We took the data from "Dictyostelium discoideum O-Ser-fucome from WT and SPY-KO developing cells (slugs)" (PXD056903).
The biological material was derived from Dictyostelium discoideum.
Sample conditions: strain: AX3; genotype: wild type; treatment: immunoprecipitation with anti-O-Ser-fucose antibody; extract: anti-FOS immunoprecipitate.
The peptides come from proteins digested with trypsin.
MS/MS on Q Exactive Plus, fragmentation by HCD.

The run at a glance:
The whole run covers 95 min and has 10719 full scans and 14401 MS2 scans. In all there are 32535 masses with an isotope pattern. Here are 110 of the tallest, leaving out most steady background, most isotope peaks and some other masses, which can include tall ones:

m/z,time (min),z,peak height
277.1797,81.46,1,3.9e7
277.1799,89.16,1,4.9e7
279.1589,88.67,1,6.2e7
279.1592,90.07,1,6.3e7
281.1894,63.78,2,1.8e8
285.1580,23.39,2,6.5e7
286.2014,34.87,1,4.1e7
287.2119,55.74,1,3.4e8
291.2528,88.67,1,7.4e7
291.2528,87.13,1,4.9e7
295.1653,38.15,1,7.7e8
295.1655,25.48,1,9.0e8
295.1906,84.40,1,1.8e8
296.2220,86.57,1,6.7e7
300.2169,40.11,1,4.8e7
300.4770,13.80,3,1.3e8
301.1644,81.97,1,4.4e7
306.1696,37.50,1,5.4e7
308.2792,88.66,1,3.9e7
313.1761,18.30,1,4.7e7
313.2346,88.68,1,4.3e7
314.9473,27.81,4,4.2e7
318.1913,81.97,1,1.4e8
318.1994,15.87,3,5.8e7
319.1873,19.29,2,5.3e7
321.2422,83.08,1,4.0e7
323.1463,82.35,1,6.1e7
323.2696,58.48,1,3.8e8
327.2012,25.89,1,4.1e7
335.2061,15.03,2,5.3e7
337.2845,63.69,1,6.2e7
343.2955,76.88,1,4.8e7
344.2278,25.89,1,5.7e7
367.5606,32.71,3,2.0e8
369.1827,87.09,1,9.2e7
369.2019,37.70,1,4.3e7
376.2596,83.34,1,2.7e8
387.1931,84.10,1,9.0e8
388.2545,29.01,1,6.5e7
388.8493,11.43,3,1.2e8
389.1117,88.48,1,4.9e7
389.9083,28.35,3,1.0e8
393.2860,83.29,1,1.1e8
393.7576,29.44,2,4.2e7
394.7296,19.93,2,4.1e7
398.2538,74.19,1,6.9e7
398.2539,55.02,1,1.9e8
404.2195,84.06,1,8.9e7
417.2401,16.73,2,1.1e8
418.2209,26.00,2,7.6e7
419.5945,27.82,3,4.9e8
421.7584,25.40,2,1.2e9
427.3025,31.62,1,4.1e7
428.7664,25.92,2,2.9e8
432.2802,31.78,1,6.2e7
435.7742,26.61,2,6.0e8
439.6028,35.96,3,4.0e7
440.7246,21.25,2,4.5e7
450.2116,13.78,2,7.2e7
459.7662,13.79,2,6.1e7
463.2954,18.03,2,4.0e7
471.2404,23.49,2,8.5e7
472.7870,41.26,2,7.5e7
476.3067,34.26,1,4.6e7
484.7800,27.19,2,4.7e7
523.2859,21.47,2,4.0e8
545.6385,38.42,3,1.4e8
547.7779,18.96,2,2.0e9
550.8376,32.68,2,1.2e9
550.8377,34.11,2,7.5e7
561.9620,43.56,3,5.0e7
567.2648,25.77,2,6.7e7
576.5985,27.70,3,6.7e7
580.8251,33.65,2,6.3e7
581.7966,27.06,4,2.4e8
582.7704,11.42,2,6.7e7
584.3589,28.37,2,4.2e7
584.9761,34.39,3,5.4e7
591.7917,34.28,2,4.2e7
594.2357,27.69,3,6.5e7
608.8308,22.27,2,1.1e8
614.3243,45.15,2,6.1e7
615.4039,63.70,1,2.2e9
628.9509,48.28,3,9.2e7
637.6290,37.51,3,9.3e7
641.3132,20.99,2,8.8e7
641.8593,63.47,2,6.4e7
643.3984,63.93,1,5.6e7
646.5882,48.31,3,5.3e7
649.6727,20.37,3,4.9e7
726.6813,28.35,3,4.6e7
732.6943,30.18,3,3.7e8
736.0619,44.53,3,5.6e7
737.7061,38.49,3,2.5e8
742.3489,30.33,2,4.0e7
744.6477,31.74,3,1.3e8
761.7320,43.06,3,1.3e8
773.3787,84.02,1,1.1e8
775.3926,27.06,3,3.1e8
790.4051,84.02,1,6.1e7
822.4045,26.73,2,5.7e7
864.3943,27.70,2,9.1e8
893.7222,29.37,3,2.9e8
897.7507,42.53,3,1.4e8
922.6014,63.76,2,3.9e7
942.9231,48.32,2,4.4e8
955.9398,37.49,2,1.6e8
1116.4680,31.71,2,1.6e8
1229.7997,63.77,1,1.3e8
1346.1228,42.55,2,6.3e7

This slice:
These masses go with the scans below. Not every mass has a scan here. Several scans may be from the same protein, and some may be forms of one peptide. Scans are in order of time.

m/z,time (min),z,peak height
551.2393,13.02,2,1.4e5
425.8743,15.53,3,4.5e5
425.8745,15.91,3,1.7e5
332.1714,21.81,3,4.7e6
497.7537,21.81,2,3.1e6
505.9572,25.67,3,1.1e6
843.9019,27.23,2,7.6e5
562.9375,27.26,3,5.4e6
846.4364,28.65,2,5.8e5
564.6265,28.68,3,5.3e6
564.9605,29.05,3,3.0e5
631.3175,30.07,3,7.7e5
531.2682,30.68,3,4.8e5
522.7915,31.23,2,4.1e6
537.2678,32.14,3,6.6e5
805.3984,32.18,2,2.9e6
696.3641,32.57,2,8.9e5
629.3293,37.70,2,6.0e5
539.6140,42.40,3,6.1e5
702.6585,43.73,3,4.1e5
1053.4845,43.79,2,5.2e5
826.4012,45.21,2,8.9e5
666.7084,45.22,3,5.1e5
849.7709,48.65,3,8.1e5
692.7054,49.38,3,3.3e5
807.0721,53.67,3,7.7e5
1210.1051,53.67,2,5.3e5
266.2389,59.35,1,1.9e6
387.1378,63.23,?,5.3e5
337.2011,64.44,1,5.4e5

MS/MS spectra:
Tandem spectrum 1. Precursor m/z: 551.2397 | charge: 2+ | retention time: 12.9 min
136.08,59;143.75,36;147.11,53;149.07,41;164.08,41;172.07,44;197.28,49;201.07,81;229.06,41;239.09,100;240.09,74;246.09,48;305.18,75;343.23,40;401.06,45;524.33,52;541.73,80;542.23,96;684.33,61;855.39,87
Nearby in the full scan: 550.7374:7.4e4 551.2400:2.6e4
Leading candidate: MNGNSYEASK with an M+1 precursor
Conf.: likely, 75%
Next best: another sequence or form, long shot, 25%
From: Calcium-binding protein C (cbpC, Q54QT7), if the peptide is right
Ion assignments: 136.08 imm. Y, 147.11 y1, 172.07 internal NG, 229.06 b2-NH3, 246.09 b2, 305.18 y3, 541.73 p-H2O 2+, 542.23 p-NH3 2+, 684.33 y6, 855.39 y8

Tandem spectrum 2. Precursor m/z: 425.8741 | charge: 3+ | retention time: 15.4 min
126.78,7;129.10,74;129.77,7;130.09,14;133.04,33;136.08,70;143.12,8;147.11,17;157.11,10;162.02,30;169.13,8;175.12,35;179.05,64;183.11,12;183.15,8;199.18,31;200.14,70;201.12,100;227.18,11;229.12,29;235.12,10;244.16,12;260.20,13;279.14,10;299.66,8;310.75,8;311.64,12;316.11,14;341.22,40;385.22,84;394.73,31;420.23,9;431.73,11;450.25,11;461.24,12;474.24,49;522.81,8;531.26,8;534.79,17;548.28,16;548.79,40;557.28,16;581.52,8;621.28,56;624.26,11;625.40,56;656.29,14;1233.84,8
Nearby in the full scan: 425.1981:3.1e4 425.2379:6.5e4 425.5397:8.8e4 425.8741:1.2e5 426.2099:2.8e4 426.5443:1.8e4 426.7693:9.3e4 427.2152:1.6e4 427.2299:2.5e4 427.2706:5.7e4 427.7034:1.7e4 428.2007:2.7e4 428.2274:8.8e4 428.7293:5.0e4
Leading candidate: RIDYASRPHC[+57.0215] with an M+1 precursor
Conf.: near certain, 99%
From: Calcium-binding protein C (cbpC, Q54QT7)
Ion assignments: 133.04 imm. C(cam), 136.08 imm. Y, 179.05 y1, 316.11 y2, 385.22 b3, 431.73 b7 2+, 548.28 b4, 548.79 b9 2+, 656.29 y5

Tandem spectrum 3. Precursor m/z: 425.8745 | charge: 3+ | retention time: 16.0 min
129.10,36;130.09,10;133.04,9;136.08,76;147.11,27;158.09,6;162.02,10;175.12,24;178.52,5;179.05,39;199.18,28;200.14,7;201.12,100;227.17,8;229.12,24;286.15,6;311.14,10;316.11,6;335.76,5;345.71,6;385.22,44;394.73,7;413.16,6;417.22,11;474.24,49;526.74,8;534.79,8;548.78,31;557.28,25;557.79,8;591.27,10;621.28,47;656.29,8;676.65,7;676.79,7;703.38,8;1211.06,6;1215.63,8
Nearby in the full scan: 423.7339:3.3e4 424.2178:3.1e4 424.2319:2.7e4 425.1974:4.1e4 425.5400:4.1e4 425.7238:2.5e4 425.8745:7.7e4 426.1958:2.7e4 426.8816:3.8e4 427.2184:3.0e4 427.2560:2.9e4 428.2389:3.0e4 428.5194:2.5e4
Leading candidate: RIDYASRPHC[+57.0215] with an M+1 precursor
Conf.: near certain, 99%
From: Calcium-binding protein C (cbpC, Q54QT7)
Ion assignments: 133.04 imm. C(cam), 136.08 imm. Y, 179.05 y1, 316.11 y2, 385.22 b3, 413.16 y3, 548.78 b9 2+, 656.29 y5

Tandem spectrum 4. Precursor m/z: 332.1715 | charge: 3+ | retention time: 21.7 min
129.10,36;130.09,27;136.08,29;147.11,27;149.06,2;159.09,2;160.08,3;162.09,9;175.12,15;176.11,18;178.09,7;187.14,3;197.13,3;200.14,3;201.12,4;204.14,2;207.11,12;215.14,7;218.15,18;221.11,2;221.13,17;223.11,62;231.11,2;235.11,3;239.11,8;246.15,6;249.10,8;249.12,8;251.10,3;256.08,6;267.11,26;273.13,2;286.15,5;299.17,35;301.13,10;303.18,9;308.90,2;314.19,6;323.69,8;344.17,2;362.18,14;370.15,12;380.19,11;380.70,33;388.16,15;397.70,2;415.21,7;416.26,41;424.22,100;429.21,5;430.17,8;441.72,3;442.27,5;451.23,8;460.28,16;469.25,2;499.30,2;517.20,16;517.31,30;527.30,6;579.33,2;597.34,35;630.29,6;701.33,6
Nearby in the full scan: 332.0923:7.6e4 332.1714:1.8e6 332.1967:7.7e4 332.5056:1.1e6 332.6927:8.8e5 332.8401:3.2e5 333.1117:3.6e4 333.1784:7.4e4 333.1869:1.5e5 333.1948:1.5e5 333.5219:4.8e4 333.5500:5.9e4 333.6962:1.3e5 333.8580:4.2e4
Leading candidate: FSYHEIAK
Conf.: near certain, 99%
From: Calcium-binding protein C (cbpC, Q54QT7)
Ion assignments: 129.10 y1-H2O, 130.09 y1-NH3, 136.08 imm. Y, 147.11 y1, 200.14 y2-H2O, 201.12 y2-NH3, 207.11 a2, 218.15 y2, 223.11 internal SY-CO, 235.11 b2, 239.11 internal HE-CO, 249.10 internal HE-H2O, 251.10 internal SY, 267.11 internal HE, 273.13 internal YH-CO, 299.17 y5 2+, 301.13 internal YH, 362.18 internal HEI-H2O, 370.15 internal SYH-H2O, 380.19 internal HEI, 380.70 y6 2+, 388.16 internal SYH, 415.21 y7-H2O 2+, 424.22 y7 2+, 430.17 internal YHE, 442.27 y4-H2O, 451.23 internal HEIA, 460.28 y4, 517.20 internal SYHE, 579.33 y5-H2O, 597.34 y5

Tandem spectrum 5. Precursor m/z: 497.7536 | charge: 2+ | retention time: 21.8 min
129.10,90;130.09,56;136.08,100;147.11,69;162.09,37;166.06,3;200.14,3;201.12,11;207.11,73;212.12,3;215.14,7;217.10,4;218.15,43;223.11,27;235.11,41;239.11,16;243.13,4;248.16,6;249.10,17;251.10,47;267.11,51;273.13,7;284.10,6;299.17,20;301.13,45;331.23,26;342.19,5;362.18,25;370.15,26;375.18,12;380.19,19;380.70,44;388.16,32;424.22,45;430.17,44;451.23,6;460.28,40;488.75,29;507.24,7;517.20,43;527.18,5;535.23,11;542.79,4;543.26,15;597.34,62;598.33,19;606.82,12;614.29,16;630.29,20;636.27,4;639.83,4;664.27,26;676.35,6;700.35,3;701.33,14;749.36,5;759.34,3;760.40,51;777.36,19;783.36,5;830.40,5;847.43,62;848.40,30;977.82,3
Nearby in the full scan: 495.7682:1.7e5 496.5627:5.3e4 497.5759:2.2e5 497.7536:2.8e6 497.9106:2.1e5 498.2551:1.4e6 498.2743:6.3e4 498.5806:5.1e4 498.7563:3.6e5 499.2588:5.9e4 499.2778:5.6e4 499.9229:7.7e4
The same neutral mass as scan 4, at another charge and at about the same time. Shared peaks include scan 4's b2, y1, y2, y4, y5, y5 2+, y6 2+ and y7 2+.
Leading candidate: FSYHEIAK
Conf.: near certain, 99%
From: Calcium-binding protein C (cbpC, Q54QT7)
Ion assignments: 129.10 y1-H2O, 130.09 y1-NH3, 136.08 imm. Y, 147.11 y1, 200.14 y2-H2O, 201.12 y2-NH3, 207.11 a2, 215.14 internal EI-CO, 217.10 b2-H2O, 218.15 y2, 223.11 internal SY-CO, 235.11 b2, 239.11 internal HE-CO, 243.13 internal EI, 249.10 internal HE-H2O, 251.10 internal SY, 267.11 internal HE, 273.13 internal YH-CO, 299.17 y5 2+, 301.13 internal YH, 331.23 y3, 362.18 internal HEI-H2O, 370.15 internal SYH-H2O, 380.19 internal HEI, 380.70 y6 2+, 388.16 internal SYH, 424.22 y7 2+, 430.17 internal YHE, 451.23 internal HEIA, 460.28 y4, 488.75 p-H2O 2+, 507.24 a4, 517.20 internal SYHE, 535.23 b4, 597.34 y5, 636.27 a5, 664.27 b5, 749.36 a6, 759.34 b6-H2O, 760.40 y6, 777.36 b6, 830.40 y7-NH3, 847.43 y7, 848.40 b7

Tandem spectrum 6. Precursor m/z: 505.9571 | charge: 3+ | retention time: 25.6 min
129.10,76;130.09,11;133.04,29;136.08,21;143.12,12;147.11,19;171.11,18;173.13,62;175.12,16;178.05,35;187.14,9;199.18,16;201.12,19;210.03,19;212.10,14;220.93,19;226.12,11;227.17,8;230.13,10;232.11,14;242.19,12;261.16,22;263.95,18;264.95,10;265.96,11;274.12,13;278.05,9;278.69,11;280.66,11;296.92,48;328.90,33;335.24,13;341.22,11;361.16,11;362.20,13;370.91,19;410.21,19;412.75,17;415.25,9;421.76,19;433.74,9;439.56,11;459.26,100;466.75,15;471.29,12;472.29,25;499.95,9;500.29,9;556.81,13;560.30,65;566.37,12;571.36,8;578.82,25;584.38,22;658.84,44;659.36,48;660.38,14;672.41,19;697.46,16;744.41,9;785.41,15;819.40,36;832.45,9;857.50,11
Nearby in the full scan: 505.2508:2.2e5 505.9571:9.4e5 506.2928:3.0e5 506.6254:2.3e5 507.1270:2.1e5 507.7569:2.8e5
Leading candidate: IKQTILC[+57.0215]VTPTNK
Conf.: near certain, 99%
From: Uncharacterized protein (DDB_G0279045, Q54XC5)
Ion assignments: 129.10 y1-H2O, 130.09 y1-NH3, 133.04 imm. C(cam), 147.11 y1, 230.13 y4 2+, 242.19 b2, 261.16 y2, 280.66 y5 2+, 361.16 internal C[+57.0215]VT, 362.20 y3, 410.21 y7 2+, 459.26 y4, 466.75 y8 2+, 471.29 b4, 499.95 p-H2O 3+, 500.29 p-NH3 3+, 560.30 y5, 566.37 b5-H2O, 584.38 b5, 697.46 b6, 819.40 y7, 857.50 b7

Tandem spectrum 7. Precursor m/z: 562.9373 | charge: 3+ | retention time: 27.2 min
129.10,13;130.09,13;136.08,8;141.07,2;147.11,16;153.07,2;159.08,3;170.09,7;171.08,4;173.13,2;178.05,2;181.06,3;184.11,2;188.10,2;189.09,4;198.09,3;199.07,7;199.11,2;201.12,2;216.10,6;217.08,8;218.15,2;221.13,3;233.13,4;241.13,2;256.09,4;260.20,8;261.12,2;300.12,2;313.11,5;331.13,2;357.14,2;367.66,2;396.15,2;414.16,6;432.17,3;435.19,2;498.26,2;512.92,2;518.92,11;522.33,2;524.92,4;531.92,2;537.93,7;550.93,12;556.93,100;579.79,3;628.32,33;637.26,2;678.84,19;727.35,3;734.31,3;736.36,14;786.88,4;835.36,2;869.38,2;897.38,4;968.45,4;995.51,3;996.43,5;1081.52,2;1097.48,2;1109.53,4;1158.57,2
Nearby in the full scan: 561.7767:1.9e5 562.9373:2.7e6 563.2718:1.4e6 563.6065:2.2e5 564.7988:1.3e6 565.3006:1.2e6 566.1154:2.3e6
Leading candidate: GGTDTPYSDRDYVLK
Conf.: near certain, 99%
From: Calcium-binding protein C (cbpC, Q54QT7)
Ion assignments: 129.10 y1-H2O, 130.09 y1-NH3, 136.08 imm. Y, 141.07 internal GT-H2O, 147.11 y1, 159.08 internal GT, 188.10 a3, 189.09 internal TD-CO, 198.09 b3-H2O, 199.07 internal TD-H2O, 199.11 internal TP, 216.10 b3, 217.08 internal TD, 233.13 internal PY-CO, 260.20 y2, 261.12 internal PY, 313.11 b4-H2O, 331.13 b4, 414.16 b5-H2O, 432.17 b5, 498.26 y8 2+, 522.33 y4, 524.92 y13 3+, 556.93 p-H2O 3+, 579.79 y9 2+, 628.32 y10 2+, 678.84 y11 2+, 727.35 y12-H2O 2+, 734.31 internal PYSDRD, 736.36 y12 2+, 786.88 y13 2+, 995.51 y8, 1158.57 y9

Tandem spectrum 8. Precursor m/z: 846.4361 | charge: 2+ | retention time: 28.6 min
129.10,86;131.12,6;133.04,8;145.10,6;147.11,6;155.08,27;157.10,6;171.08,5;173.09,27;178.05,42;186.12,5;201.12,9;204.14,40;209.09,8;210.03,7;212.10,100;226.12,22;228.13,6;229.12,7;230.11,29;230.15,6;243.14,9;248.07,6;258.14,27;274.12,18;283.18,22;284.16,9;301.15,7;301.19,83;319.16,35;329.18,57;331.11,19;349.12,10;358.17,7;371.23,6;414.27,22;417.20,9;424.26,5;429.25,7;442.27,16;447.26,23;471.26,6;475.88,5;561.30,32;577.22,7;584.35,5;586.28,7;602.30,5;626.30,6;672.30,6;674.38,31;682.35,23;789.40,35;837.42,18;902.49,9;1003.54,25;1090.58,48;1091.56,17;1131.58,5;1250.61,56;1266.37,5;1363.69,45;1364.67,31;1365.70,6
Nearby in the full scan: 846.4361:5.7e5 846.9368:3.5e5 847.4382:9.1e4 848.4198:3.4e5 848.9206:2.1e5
Leading candidate: ATGVLC[+57.0215]STIDINKDGK
Conf.: near certain, 99%
From: Calcium-binding protein C (cbpC, Q54QT7)
Ion assignments: 129.10 y1-H2O, 133.04 imm. C(cam), 145.10 a2, 147.11 y1, 155.08 b2-H2O, 157.10 internal GV, 173.09 b2, 186.12 y2-H2O, 201.12 internal ID-CO, 204.14 y2, 212.10 b3-H2O, 228.13 internal IN, 229.12 internal ID, 230.11 b3, 243.14 internal NK, 248.07 internal C[+57.0215]S, 258.14 internal TGV, 274.12 internal LC[+57.0215], 301.15 y3-H2O, 301.19 a4, 319.16 y3, 329.18 b4, 331.11 internal C[+57.0215]ST-H2O, 349.12 internal C[+57.0215]ST, 358.17 internal NKD, 371.23 internal TGVL, 414.27 a5, 417.20 internal STID, 424.26 b5-H2O, 429.25 y4-H2O, 442.27 b5, 447.26 y4, 471.26 internal DINK, 561.30 y5, 602.30 b6, 674.38 y6, 682.35 y12 2+, 789.40 y7, 837.42 p-H2O 2+, 902.49 y8, 1003.54 y9, 1090.58 y10, 1131.58 b11, 1250.61 y11, 1363.69 y12

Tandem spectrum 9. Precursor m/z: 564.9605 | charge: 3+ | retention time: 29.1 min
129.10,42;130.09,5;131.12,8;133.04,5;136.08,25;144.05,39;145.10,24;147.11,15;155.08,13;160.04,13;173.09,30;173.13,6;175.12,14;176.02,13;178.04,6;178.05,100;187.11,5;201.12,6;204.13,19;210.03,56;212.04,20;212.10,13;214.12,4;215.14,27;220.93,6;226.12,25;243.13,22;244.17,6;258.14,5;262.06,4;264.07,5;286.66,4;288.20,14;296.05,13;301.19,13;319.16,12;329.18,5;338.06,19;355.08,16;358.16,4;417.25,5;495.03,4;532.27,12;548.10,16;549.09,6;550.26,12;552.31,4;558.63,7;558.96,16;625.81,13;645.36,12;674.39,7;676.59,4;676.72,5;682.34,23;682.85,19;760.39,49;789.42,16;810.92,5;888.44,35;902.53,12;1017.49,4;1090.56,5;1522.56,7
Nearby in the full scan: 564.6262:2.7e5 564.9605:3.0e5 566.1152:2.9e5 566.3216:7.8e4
Leading candidate: ATGVLC[+57.0215]STIDINKDGK with an M+1 precursor
Conf.: near certain, 99%
From: Calcium-binding protein C (cbpC, Q54QT7)
Ion assignments: 129.10 y1-H2O, 130.09 y1-NH3, 133.04 imm. C(cam), 145.10 a2, 147.11 y1, 155.08 b2-H2O, 173.09 b2, 187.11 y2-NH3, 204.13 y2, 212.10 b3-H2O, 258.14 internal TGV, 301.19 a4, 319.16 y3, 329.18 b4, 558.63 p-H2O 3+, 558.96 p-NH3 3+, 625.81 y11 2+, 674.39 y6, 682.34 y12 2+, 760.39 y14 2+, 789.42 y7, 810.92 y15 2+, 1090.56 y10

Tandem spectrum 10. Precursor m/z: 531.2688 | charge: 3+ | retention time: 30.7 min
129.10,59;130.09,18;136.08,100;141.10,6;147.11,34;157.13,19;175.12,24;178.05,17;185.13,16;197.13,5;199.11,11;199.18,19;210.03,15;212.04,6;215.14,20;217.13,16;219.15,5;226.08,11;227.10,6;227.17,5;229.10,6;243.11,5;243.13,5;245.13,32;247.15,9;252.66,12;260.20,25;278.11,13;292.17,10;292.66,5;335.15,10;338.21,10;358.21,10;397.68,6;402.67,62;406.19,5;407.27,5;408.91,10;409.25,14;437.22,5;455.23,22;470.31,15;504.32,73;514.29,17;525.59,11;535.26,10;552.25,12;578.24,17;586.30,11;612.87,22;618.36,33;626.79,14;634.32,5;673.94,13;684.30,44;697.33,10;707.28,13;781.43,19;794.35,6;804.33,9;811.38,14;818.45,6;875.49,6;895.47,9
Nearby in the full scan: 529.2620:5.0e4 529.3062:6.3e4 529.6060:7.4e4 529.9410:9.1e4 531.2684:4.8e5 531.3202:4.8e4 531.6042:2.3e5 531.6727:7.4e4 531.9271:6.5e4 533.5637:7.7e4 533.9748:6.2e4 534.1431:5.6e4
Leading candidate: KYYNQNYNPFLK
Conf.: near certain, 99%
From: Uncharacterized protein (DDB_G0279045, Q54XC5)
Ion assignments: 129.10 y1-H2O, 130.09 y1-NH3, 136.08 imm. Y, 147.11 y1, 252.66 y4 2+, 260.20 y2, 292.17 b2, 358.21 internal PFL, 397.68 b6-NH3 2+, 406.19 b6 2+, 407.27 y3, 437.22 b3-H2O, 455.23 b3, 504.32 y4, 525.59 p-NH3 3+, 552.25 b4-NH3, 618.36 y5, 697.33 b5, 781.43 y6, 794.35 b6-NH3, 811.38 b6, 895.47 y7

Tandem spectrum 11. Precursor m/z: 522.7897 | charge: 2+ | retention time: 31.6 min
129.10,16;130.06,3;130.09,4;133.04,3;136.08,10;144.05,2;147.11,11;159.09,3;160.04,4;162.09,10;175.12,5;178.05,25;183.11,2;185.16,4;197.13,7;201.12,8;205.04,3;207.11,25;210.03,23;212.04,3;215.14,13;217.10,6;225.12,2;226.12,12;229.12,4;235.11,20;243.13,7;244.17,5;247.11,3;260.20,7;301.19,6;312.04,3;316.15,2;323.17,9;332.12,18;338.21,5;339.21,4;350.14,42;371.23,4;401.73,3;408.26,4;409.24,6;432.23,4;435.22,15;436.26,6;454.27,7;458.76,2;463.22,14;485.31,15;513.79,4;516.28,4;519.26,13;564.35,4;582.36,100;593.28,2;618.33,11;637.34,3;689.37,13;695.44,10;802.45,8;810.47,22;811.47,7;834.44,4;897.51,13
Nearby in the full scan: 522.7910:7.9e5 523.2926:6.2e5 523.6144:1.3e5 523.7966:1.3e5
Leading candidate: FSDLPPQLK
Conf.: near certain, 99%
From: Uncharacterized protein (DDB_G0279045, Q54XC5)
Ion assignments: 129.10 y1-H2O, 130.09 y1-NH3, 147.11 y1, 201.12 internal DL-CO, 207.11 a2, 217.10 b2-H2O, 226.12 internal PQ, 229.12 internal DL, 235.11 b2, 260.20 y2, 316.15 internal SDL, 323.17 internal PPQ, 332.12 b3-H2O, 339.21 internal PQL, 350.14 b3, 371.23 y3-NH3, 435.22 a4, 463.22 b4, 485.31 y4, 513.79 p-H2O 2+, 582.36 y5, 695.44 y6, 810.47 y7, 897.51 y8

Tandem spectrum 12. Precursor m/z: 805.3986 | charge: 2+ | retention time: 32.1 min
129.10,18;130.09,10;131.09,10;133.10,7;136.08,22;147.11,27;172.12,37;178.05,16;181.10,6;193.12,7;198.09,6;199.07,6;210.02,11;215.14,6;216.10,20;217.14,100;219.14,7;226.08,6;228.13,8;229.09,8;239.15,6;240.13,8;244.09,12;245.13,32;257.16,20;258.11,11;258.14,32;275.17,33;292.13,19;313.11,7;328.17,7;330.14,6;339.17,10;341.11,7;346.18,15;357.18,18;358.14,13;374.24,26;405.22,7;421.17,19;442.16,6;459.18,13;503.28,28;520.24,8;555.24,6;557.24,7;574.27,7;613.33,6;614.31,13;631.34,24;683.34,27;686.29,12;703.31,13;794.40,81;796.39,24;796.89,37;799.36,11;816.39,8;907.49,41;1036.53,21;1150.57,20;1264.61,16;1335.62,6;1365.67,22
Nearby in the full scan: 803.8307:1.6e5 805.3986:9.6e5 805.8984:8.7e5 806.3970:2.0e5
Leading candidate: MLTNNEIYQEVQK
Conf.: near certain, 99%
From: Calcium-binding protein C (cbpC, Q54QT7)
Ion assignments: 129.10 y1-H2O, 130.09 y1-NH3, 136.08 imm. Y, 147.11 y1, 198.09 internal TN-H2O, 215.14 internal LT, 216.10 internal TN, 217.14 a2, 226.08 internal NE-H2O, 228.13 internal VQ, 229.09 internal NN, 244.09 internal NE, 245.13 b2, 257.16 y2-H2O, 258.11 internal QE, 258.14 y2-NH3, 275.17 y2, 292.13 internal YQ, 328.17 b3-H2O, 330.14 internal TNN, 339.17 internal NEI-H2O, 346.18 b3, 357.18 internal NEI, 358.14 internal NNE, 374.24 y3, 405.22 internal IYQ, 421.17 internal YQE, 459.18 internal TNNE, 503.28 y4, 520.24 internal NEIY, 557.24 b5-NH3, 574.27 b5, 613.33 y5-H2O, 614.31 y5-NH3, 631.34 y5, 683.34 y11 2+, 686.29 b6-NH3, 703.31 b6, 794.40 y6, 796.39 p-H2O 2+, 796.89 p-NH3 2+, 799.36 b7-NH3, 816.39 b7, 907.49 y7, 1036.53 y8, 1150.57 y9, 1264.61 y10, 1335.62 b11, 1365.67 y11

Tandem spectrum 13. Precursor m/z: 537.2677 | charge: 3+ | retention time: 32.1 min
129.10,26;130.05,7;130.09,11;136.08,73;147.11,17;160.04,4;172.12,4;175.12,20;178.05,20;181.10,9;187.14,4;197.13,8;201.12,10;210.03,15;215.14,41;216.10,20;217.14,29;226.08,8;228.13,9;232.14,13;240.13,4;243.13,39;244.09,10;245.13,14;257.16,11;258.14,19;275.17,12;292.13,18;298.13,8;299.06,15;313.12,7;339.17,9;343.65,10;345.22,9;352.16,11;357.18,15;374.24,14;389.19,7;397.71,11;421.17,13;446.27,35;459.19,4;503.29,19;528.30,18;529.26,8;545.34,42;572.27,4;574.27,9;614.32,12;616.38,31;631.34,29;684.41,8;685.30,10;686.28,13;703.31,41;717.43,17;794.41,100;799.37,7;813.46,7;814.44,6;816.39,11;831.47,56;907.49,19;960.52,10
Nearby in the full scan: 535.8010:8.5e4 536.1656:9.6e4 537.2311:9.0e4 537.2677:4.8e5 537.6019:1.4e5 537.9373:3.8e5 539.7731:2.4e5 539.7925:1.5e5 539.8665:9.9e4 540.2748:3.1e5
The same neutral mass as scan 12, at another charge and at about the same time. The peaks in common include scan 12's b7, y1, y2, y3, y4, y5, y6 and y7.
Leading candidate: MLTNNEIYQEVQK
Conf.: near certain, 99%
From: Calcium-binding protein C (cbpC, Q54QT7)
Ion assignments: 129.10 y1-H2O, 130.09 y1-NH3, 136.08 imm. Y, 147.11 y1, 187.14 internal LT-CO, 197.13 internal LT-H2O, 215.14 internal LT, 216.10 internal TN, 217.14 a2, 226.08 internal NE-H2O, 228.13 internal VQ, 243.13 internal EI, 244.09 internal NE, 245.13 b2, 257.16 y2-H2O, 258.14 y2-NH3, 275.17 y2, 292.13 internal YQ, 339.17 internal NEI-H2O, 357.18 internal NEI, 374.24 y3, 389.19 y6-NH3 2+, 397.71 y6 2+, 421.17 internal YQE, 459.19 internal TNNE, 503.29 y4, 574.27 b5, 614.32 y5-NH3, 631.34 y5, 685.30 b6-H2O, 686.28 b6-NH3, 703.31 b6, 794.41 y6, 799.37 b7-NH3, 816.39 b7, 907.49 y7

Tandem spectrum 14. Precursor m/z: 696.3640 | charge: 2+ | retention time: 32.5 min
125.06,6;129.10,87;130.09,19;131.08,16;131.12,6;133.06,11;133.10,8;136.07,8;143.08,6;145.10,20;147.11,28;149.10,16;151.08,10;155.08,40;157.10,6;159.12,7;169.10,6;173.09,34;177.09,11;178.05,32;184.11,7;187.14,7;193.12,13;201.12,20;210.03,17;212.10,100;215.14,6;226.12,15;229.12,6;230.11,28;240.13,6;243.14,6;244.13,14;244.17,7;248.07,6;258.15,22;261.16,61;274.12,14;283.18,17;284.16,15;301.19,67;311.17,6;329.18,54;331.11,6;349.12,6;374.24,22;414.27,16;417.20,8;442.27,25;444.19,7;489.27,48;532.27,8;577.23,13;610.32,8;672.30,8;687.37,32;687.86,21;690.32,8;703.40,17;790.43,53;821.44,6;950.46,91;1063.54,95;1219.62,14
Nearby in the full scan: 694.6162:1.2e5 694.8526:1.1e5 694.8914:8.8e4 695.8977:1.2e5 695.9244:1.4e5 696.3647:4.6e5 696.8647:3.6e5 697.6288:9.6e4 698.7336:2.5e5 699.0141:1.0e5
Against scan 8, the neutral mass is about 300.14 Da lighter. Recurring here: that scan's b2, b3, b4, b5 and y1. Shifted by that mass: that scan's y5 to 261.16 (y2 here), y6 to 374.24 (y3 here), y7 to 489.27 (y4 here), y9 to 703.40 (y6 here), y10 to 790.43 (y7 here).
Leading candidate: ATGVLC[+57.0215]STIDINK
Conf.: near certain, 99%
From: Calcium-binding protein C (cbpC, Q54QT7)
Ion assignments: 129.10 y1-H2O, 130.09 y1-NH3, 145.10 a2, 147.11 y1, 155.08 b2-H2O, 157.10 internal GV, 173.09 b2, 187.14 internal TI-CO, 201.12 internal ID-CO, 212.10 b3-H2O, 215.14 internal TI, 229.12 internal ID, 230.11 b3, 240.13 internal TGV-H2O, 244.13 y2-NH3, 248.07 internal C[+57.0215]S, 258.15 internal TGV, 261.16 y2, 274.12 internal LC[+57.0215], 301.19 a4, 311.17 b4-H2O, 329.18 b4, 331.11 internal C[+57.0215]ST-H2O, 349.12 internal C[+57.0215]ST, 374.24 y3, 414.27 a5, 442.27 b5, 489.27 y4, 532.27 y9 2+, 610.32 y11 2+, 687.86 p-NH3 2+, 703.40 y6, 790.43 y7, 950.46 y8, 1063.54 y9, 1219.62 y11

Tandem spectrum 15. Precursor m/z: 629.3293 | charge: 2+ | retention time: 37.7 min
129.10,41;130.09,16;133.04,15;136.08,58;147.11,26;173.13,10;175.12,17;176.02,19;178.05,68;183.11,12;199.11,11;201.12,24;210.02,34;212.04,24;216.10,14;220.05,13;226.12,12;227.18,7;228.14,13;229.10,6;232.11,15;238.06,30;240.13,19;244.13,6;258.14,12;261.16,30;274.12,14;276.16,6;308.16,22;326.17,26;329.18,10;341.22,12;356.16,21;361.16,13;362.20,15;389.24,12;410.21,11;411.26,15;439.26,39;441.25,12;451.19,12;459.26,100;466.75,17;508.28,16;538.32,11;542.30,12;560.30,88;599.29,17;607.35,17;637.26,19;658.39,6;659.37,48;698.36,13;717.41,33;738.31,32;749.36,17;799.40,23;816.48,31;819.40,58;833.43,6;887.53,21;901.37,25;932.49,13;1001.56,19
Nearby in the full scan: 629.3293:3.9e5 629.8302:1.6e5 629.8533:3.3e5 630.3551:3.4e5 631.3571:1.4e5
Against scan 6, this peptide measures about 258.21 Da lighter. The peaks in common include scan 6's y1, y2, y3, y4, y5, y7, y7 2+ and y8 2+. Moved by the same mass: scan 6's b5 to 326.17 (b3 here), b6 to 439.26 (b4 here), b7 to 599.29 (b5 here).
Leading candidate: [-17.0265]-QTILC[+57.0215]VTPTNK
Conf.: near certain, 99%
From: Uncharacterized protein (DDB_G0279045, Q54XC5)
Ion assignments: 129.10 y1-H2O, 130.09 y1-NH3, 133.04 imm. C(cam), 147.11 y1, 173.13 internal VT-CO, 183.11 internal VT-H2O, 199.11 internal TP, 201.12 internal VT, 216.10 internal TN, 227.18 internal IL, 244.13 y2-NH3, 261.16 y2, 274.12 internal LC[+57.0215], 308.16 b3-H2O, 326.17 b3, 361.16 internal C[+57.0215]VT, 362.20 y3, 410.21 y7 2+, 411.26 a4, 439.26 b4, 459.26 y4, 466.75 y8 2+, 542.30 y5-H2O, 560.30 y5, 599.29 b5, 659.37 y6, 698.36 b6, 799.40 b7, 819.40 y7, 932.49 y8

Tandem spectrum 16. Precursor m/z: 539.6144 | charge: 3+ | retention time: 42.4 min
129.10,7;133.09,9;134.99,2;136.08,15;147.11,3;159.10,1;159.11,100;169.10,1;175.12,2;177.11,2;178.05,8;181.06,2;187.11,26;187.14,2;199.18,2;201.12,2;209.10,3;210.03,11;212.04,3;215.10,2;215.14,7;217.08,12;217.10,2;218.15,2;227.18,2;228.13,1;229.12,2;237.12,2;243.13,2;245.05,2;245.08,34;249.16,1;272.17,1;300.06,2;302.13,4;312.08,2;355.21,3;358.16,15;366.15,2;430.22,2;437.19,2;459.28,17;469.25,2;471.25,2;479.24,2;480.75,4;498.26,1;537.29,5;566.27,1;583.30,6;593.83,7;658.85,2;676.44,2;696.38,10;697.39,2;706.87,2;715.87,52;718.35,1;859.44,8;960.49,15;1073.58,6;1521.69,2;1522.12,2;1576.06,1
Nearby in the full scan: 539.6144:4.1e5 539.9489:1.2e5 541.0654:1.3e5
Leading candidate: SVDELLTYINNHAK
Conf.: near certain, 99%
From: Protein disulfide-isomerase 1 (pdi1, Q86IA3)
Ion assignments: 129.10 y1-H2O, 136.08 imm. Y, 147.11 y1, 159.11 a2, 169.10 b2-H2O, 187.11 b2, 187.14 internal LT-CO, 199.18 internal LL-CO, 201.12 y2-NH3, 209.10 internal HA, 215.10 internal VD, 215.14 internal LT, 217.08 internal DE-CO, 218.15 y2, 227.18 internal LL, 228.13 internal IN, 243.13 internal EL, 245.08 internal DE, 302.13 b3, 355.21 y3, 358.16 internal DEL, 366.15 internal NNH, 430.22 y7 2+, 437.19 internal NNHA, 469.25 y4, 471.25 internal DELL, 479.24 internal INNH, 480.75 y8 2+, 537.29 y9 2+, 566.27 y5-NH3, 583.30 y5, 593.83 y10 2+, 696.38 y6, 706.87 y12-H2O 2+, 715.87 y12 2+, 859.44 y7, 960.49 y8, 1073.58 y9

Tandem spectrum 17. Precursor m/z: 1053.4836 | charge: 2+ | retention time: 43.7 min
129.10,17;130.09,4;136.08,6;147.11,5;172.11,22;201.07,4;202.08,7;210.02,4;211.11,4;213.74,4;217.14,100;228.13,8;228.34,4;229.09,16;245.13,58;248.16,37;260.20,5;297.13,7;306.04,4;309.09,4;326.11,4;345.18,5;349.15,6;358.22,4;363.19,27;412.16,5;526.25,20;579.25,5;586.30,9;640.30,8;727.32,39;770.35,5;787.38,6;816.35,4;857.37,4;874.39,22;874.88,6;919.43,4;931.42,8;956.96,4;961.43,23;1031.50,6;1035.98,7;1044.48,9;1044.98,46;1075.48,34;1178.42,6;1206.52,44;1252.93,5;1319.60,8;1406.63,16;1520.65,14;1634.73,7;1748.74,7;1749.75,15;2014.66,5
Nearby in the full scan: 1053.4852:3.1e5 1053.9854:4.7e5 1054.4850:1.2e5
Leading candidate: MIINNNSLMNSFSNYDTK
Conf.: near certain, 99%
From: Uncharacterized protein (DDB_G0279045, Q54XC5)
Ion assignments: 129.10 y1-H2O, 130.09 y1-NH3, 136.08 imm. Y, 147.11 y1, 202.08 internal NS, 217.14 a2, 228.13 internal IN, 229.09 internal NN, 245.13 b2, 248.16 y2, 345.18 y3-H2O, 349.15 internal NSF, 358.22 b3, 363.19 y3, 526.25 y4, 586.30 b5, 640.30 y5, 727.32 y6, 770.35 b7-NH3, 787.38 b7, 857.37 y7-NH3, 874.39 y7, 874.88 y15 2+, 931.42 y16 2+, 961.43 y8, 1031.50 b9, 1044.48 p-H2O 2+, 1044.98 p-NH3 2+, 1075.48 y9, 1206.52 y10, 1319.60 y11, 1406.63 y12, 1520.65 y13, 1634.73 y14, 1748.74 y15

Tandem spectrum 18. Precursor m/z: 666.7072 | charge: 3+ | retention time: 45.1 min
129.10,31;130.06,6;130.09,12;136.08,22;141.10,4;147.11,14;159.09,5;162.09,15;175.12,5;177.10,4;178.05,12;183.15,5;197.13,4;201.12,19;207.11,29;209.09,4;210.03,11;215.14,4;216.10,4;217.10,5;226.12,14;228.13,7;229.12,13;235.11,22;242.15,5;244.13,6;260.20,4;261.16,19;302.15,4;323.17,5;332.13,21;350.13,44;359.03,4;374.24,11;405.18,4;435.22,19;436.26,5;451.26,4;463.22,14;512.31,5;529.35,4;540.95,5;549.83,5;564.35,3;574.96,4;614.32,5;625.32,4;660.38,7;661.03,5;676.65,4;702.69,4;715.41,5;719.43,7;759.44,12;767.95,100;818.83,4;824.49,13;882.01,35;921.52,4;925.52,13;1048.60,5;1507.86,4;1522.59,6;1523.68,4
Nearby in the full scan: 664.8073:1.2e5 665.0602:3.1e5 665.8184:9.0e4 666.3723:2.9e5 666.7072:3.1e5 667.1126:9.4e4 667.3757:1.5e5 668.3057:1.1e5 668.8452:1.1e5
Leading candidate: FSDLPPQLKNELQILNK with an M+1 precursor
Conf.: near certain, 99%
From: Uncharacterized protein (DDB_G0279045, Q54XC5)
Ion assignments: 129.10 y1-H2O, 130.09 y1-NH3, 147.11 y1, 201.12 internal DL-CO, 207.11 a2, 217.10 b2-H2O, 226.12 internal PQ, 228.13 internal LN, 229.12 internal DL, 235.11 b2, 242.15 internal QL, 244.13 y2-NH3, 261.16 y2, 323.17 internal PPQ, 332.13 b3-H2O, 350.13 b3, 374.24 y3, 435.22 a4, 436.26 internal LPPQ, 463.22 b4, 564.35 internal PPQLK, 719.43 y12 2+, 759.44 y13-NH3 2+, 767.95 y13 2+, 824.49 y14 2+, 882.01 y15 2+, 925.52 y16 2+

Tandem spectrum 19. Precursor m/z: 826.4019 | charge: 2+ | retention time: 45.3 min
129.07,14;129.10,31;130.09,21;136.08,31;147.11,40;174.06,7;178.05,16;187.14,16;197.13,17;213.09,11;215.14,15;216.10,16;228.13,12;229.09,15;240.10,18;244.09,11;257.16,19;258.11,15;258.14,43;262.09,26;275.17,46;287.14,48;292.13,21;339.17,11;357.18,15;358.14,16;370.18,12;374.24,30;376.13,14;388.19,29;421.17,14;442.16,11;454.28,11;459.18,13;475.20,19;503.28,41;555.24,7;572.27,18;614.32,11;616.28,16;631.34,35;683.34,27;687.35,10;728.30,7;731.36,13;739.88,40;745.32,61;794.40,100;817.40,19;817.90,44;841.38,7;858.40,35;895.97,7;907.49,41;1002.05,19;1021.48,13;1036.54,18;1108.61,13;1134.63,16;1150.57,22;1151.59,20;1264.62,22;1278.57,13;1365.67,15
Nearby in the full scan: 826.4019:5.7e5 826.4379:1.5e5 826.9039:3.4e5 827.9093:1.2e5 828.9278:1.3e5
Compared with scan 12, this peptide measures about 42.01 Da heavier. The peaks in common include that scan's y5, y6, y7, y8, y9, y10, y11 and y11 2+. Moved by the same mass: scan 12's b2 to 287.14, b3 to 388.19, b5 to 616.28, b6 to 745.32, b7 to 858.40.
Leading candidate: [+42.0106]-MLTNNEIYQEVQK
Conf.: near certain, 99%
From: Calcium-binding protein C (cbpC, Q54QT7)
Ion assignments: 129.10 y1-H2O, 130.09 y1-NH3, 136.08 imm. Y, 147.11 y1, 174.06 b1, 187.14 internal LT-CO, 197.13 internal LT-H2O, 215.14 internal LT, 216.10 internal TN, 228.13 internal VQ, 229.09 internal NN, 240.10 internal QE-H2O, 244.09 internal NE, 257.16 y2-H2O, 258.11 internal QE, 258.14 y2-NH3, 275.17 y2, 287.14 b2, 292.13 internal YQ, 339.17 internal NEI-H2O, 357.18 internal NEI, 358.14 internal NNE, 370.18 b3-H2O, 374.24 y3, 388.19 b3, 421.17 internal YQE, 459.18 internal TNNE, 503.28 y4, 614.32 y5-NH3, 616.28 b5, 631.34 y5, 683.34 y11 2+, 728.30 b6-NH3, 731.36 y12-NH3 2+, 739.88 y12 2+, 745.32 b6, 794.40 y6, 817.40 p-H2O 2+, 817.90 p-NH3 2+, 841.38 b7-NH3, 858.40 b7, 907.49 y7, 1036.54 y8, 1150.57 y9, 1264.62 y10, 1278.57 b10, 1365.67 y11

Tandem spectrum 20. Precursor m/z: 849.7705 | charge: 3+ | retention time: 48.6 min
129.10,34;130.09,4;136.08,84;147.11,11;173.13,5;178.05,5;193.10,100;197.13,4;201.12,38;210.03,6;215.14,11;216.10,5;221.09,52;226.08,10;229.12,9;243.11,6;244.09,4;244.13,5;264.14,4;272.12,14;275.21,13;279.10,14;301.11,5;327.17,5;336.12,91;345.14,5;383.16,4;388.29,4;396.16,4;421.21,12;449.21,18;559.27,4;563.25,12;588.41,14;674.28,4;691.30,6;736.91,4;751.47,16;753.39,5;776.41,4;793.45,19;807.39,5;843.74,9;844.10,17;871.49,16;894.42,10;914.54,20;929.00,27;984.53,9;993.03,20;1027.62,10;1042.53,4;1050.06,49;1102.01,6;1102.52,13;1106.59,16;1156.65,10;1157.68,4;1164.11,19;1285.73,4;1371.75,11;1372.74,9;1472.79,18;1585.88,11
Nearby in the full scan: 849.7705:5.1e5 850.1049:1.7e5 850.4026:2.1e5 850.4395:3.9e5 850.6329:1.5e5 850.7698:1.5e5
Leading candidate: GYDLNQDGVLTSQEIYYSLLKK
Conf.: near certain, 99%
From: Calcium-binding protein C (cbpC, Q54QT7)
Ion assignments: 129.10 y1-H2O, 130.09 y1-NH3, 136.08 imm. Y, 147.11 y1, 173.13 internal SL-CO, 193.10 a2, 197.13 internal LT-H2O, 201.12 internal SL, 215.14 internal LT, 216.10 internal SQ, 221.09 b2, 229.12 internal DL, 243.11 internal NQ, 244.09 internal QD, 272.12 internal DGV, 275.21 y2, 279.10 internal YD, 301.11 internal QDG, 336.12 b3, 345.14 internal SQE, 388.29 y3, 421.21 a4, 449.21 b4, 563.25 b5, 588.41 y5, 674.28 b6-NH3, 691.30 b6, 736.91 y12 2+, 751.47 y6, 776.41 y20 3+, 793.45 y13 2+, 844.10 p-NH3 3+, 871.49 y15 2+, 914.54 y7, 929.00 y16 2+, 984.53 y17-NH3 2+, 993.03 y17 2+, 1027.62 y8, 1050.06 y18 2+, 1106.59 y19 2+, 1156.65 y9, 1164.11 y20 2+, 1371.75 y11, 1472.79 y12, 1585.88 y13

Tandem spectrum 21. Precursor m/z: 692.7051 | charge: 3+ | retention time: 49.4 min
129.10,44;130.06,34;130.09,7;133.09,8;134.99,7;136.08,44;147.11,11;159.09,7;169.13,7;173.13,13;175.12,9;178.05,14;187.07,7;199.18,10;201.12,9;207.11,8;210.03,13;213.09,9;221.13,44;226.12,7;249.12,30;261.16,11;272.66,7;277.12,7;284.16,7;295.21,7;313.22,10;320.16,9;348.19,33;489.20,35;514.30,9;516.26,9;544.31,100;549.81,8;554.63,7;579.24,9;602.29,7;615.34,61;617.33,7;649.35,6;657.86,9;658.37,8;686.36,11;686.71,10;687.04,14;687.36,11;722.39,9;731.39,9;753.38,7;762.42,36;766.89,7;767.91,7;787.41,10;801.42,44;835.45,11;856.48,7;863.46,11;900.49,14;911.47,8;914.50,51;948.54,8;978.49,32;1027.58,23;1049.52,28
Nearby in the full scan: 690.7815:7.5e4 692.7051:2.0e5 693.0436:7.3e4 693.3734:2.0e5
Leading candidate: KLAPDFEILADTFAPVSNK
Conf.: near certain, 99%
From: Protein disulfide-isomerase 1 (pdi1, Q86IA3)
Ion assignments: 129.10 y1-H2O, 130.09 y1-NH3, 147.11 y1, 187.07 internal AD, 213.09 internal PD, 221.13 internal TF-CO, 249.12 internal TF, 261.16 y2, 272.66 y5 2+, 284.16 internal PVS, 295.21 b3-H2O, 313.22 b3, 320.16 internal TFA, 348.19 y3, 489.20 internal PDFE, 514.30 b9 2+, 516.26 y10-H2O 2+, 544.31 y5, 549.81 b10 2+, 615.34 y6, 657.86 b12 2+, 686.71 p-H2O 3+, 687.04 p-NH3 3+, 722.39 b13-H2O 2+, 731.39 b13 2+, 762.42 y7, 801.42 b7, 863.46 y8, 914.50 b8, 978.49 y9, 1027.58 b9, 1049.52 y10

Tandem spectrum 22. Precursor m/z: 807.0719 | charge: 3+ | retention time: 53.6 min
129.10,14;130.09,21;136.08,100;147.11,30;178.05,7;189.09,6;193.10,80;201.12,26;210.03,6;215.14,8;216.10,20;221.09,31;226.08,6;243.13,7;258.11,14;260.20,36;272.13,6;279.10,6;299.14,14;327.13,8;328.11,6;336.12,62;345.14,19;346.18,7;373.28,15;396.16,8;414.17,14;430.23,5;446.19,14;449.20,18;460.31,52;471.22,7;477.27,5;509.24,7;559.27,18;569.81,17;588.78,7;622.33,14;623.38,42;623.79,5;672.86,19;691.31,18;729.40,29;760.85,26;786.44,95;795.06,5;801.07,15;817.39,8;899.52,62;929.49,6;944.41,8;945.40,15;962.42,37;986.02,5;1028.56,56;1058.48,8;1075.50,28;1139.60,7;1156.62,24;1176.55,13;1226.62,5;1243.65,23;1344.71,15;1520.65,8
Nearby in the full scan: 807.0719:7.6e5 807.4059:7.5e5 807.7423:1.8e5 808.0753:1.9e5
Against scan 20, the neutral mass is about 128.10 Da lighter. Recurring here: scan 20's b2, b3, b4, b6 and y1. Shifted by that mass: that scan's y3 to 260.20 (y2 here), y5 to 460.31 (y4 here), y6 to 623.38 (y5 here), y7 to 786.44 (y6 here), y8 to 899.52 (y7 here).
Leading candidate: GYDLNQDGVLTSQEIYYSLLK
Conf.: near certain, 99%
From: Calcium-binding protein C (cbpC, Q54QT7)
Ion assignments: 129.10 y1-H2O, 130.09 y1-NH3, 136.08 imm. Y, 147.11 y1, 189.09 internal TS, 193.10 a2, 201.12 internal SL, 215.14 internal LT, 216.10 internal SQ, 221.09 b2, 243.13 internal EI, 258.11 internal QE, 260.20 y2, 272.13 internal DGV, 279.10 internal YD, 299.14 internal YY-CO, 327.13 internal YY, 336.12 b3, 345.14 internal SQE, 373.28 y3, 396.16 internal YYS-H2O, 414.17 internal YYS, 430.23 internal LTSQ, 446.19 internal TSQE, 449.20 b4, 460.31 y4, 471.22 internal DLNQ, 477.27 internal YSLL, 569.81 y9-H2O 2+, 622.33 y10 2+, 623.38 y5, 672.86 y11 2+, 691.31 b6, 729.40 y12 2+, 786.44 y6, 801.07 p-H2O 3+, 899.52 y7, 944.41 b9-H2O, 945.40 b9-NH3, 962.42 b9, 986.02 y17 2+, 1028.56 y8, 1058.48 b10-NH3, 1075.50 b10, 1139.60 y9-NH3, 1156.62 y9, 1176.55 b11, 1226.62 y10-NH3, 1243.65 y10, 1344.71 y11

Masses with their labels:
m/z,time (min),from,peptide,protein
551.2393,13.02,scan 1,MNGNSYEASK with an M+1 precursor (uncertain),"cbpC, if the peptide is right"
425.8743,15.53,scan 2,RIDYASRPHC[+57.0215] with an M+1 precursor,cbpC
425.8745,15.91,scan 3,RIDYASRPHC[+57.0215] with an M+1 precursor,cbpC
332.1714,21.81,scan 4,FSYHEIAK,cbpC
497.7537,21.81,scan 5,FSYHEIAK,cbpC
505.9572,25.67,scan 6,IKQTILC[+57.0215]VTPTNK,Uncharacterized protein (Q54XC5)
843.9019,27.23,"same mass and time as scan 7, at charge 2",GGTDTPYSDRDYVLK,cbpC
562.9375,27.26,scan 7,GGTDTPYSDRDYVLK,cbpC
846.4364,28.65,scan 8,ATGVLC[+57.0215]STIDINKDGK,cbpC
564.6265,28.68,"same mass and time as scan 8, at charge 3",ATGVLC[+57.0215]STIDINKDGK,cbpC
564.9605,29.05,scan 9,ATGVLC[+57.0215]STIDINKDGK with an M+1 precursor,cbpC
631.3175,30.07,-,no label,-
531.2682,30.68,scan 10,KYYNQNYNPFLK,Uncharacterized protein (Q54XC5)
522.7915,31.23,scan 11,FSDLPPQLK,Uncharacterized protein (Q54XC5)
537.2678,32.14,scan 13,MLTNNEIYQEVQK,cbpC
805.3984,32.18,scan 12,MLTNNEIYQEVQK,cbpC
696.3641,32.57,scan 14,ATGVLC[+57.0215]STIDINK,cbpC
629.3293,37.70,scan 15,[-17.0265]-QTILC[+57.0215]VTPTNK,Uncharacterized protein (Q54XC5)
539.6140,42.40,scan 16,SVDELLTYINNHAK,pdi1
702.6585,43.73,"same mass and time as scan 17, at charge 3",MIINNNSLMNSFSNYDTK,Uncharacterized protein (Q54XC5)
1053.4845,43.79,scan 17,MIINNNSLMNSFSNYDTK,Uncharacterized protein (Q54XC5)
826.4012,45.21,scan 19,[+42.0106]-MLTNNEIYQEVQK,cbpC
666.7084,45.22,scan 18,FSDLPPQLKNELQILNK with an M+1 precursor,Uncharacterized protein (Q54XC5)
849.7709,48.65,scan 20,GYDLNQDGVLTSQEIYYSLLKK,cbpC
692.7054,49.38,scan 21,KLAPDFEILADTFAPVSNK,pdi1
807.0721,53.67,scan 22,GYDLNQDGVLTSQEIYYSLLK,cbpC
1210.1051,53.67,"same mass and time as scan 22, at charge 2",GYDLNQDGVLTSQEIYYSLLK,cbpC
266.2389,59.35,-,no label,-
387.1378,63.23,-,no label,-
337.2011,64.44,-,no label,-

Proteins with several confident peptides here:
- Scans 2, 3, 4, 5, 7, 8, 9, 12, 13, 14, 19, 20 and 22: 8 peptides of Calcium-binding protein C (cbpC, Q54QT7). These scans cover residues 1-13, 17-38, 49-72, 120-134 and 157-166 of its 166 residues. Scan 1 may belong here too.
- Scans 6, 10, 11, 15, 17 and 18: 6 peptides of Uncharacterized protein (DDB_G0279045, Q54XC5). These scans cover residues 170-204, 285-297 and 347-358 of its 581 residues.
- Scans 16 and 21: 2 peptides of Protein disulfide-isomerase 1 (pdi1, Q86IA3). These scans cover residues 56-74 and 119-132 of its 363 residues.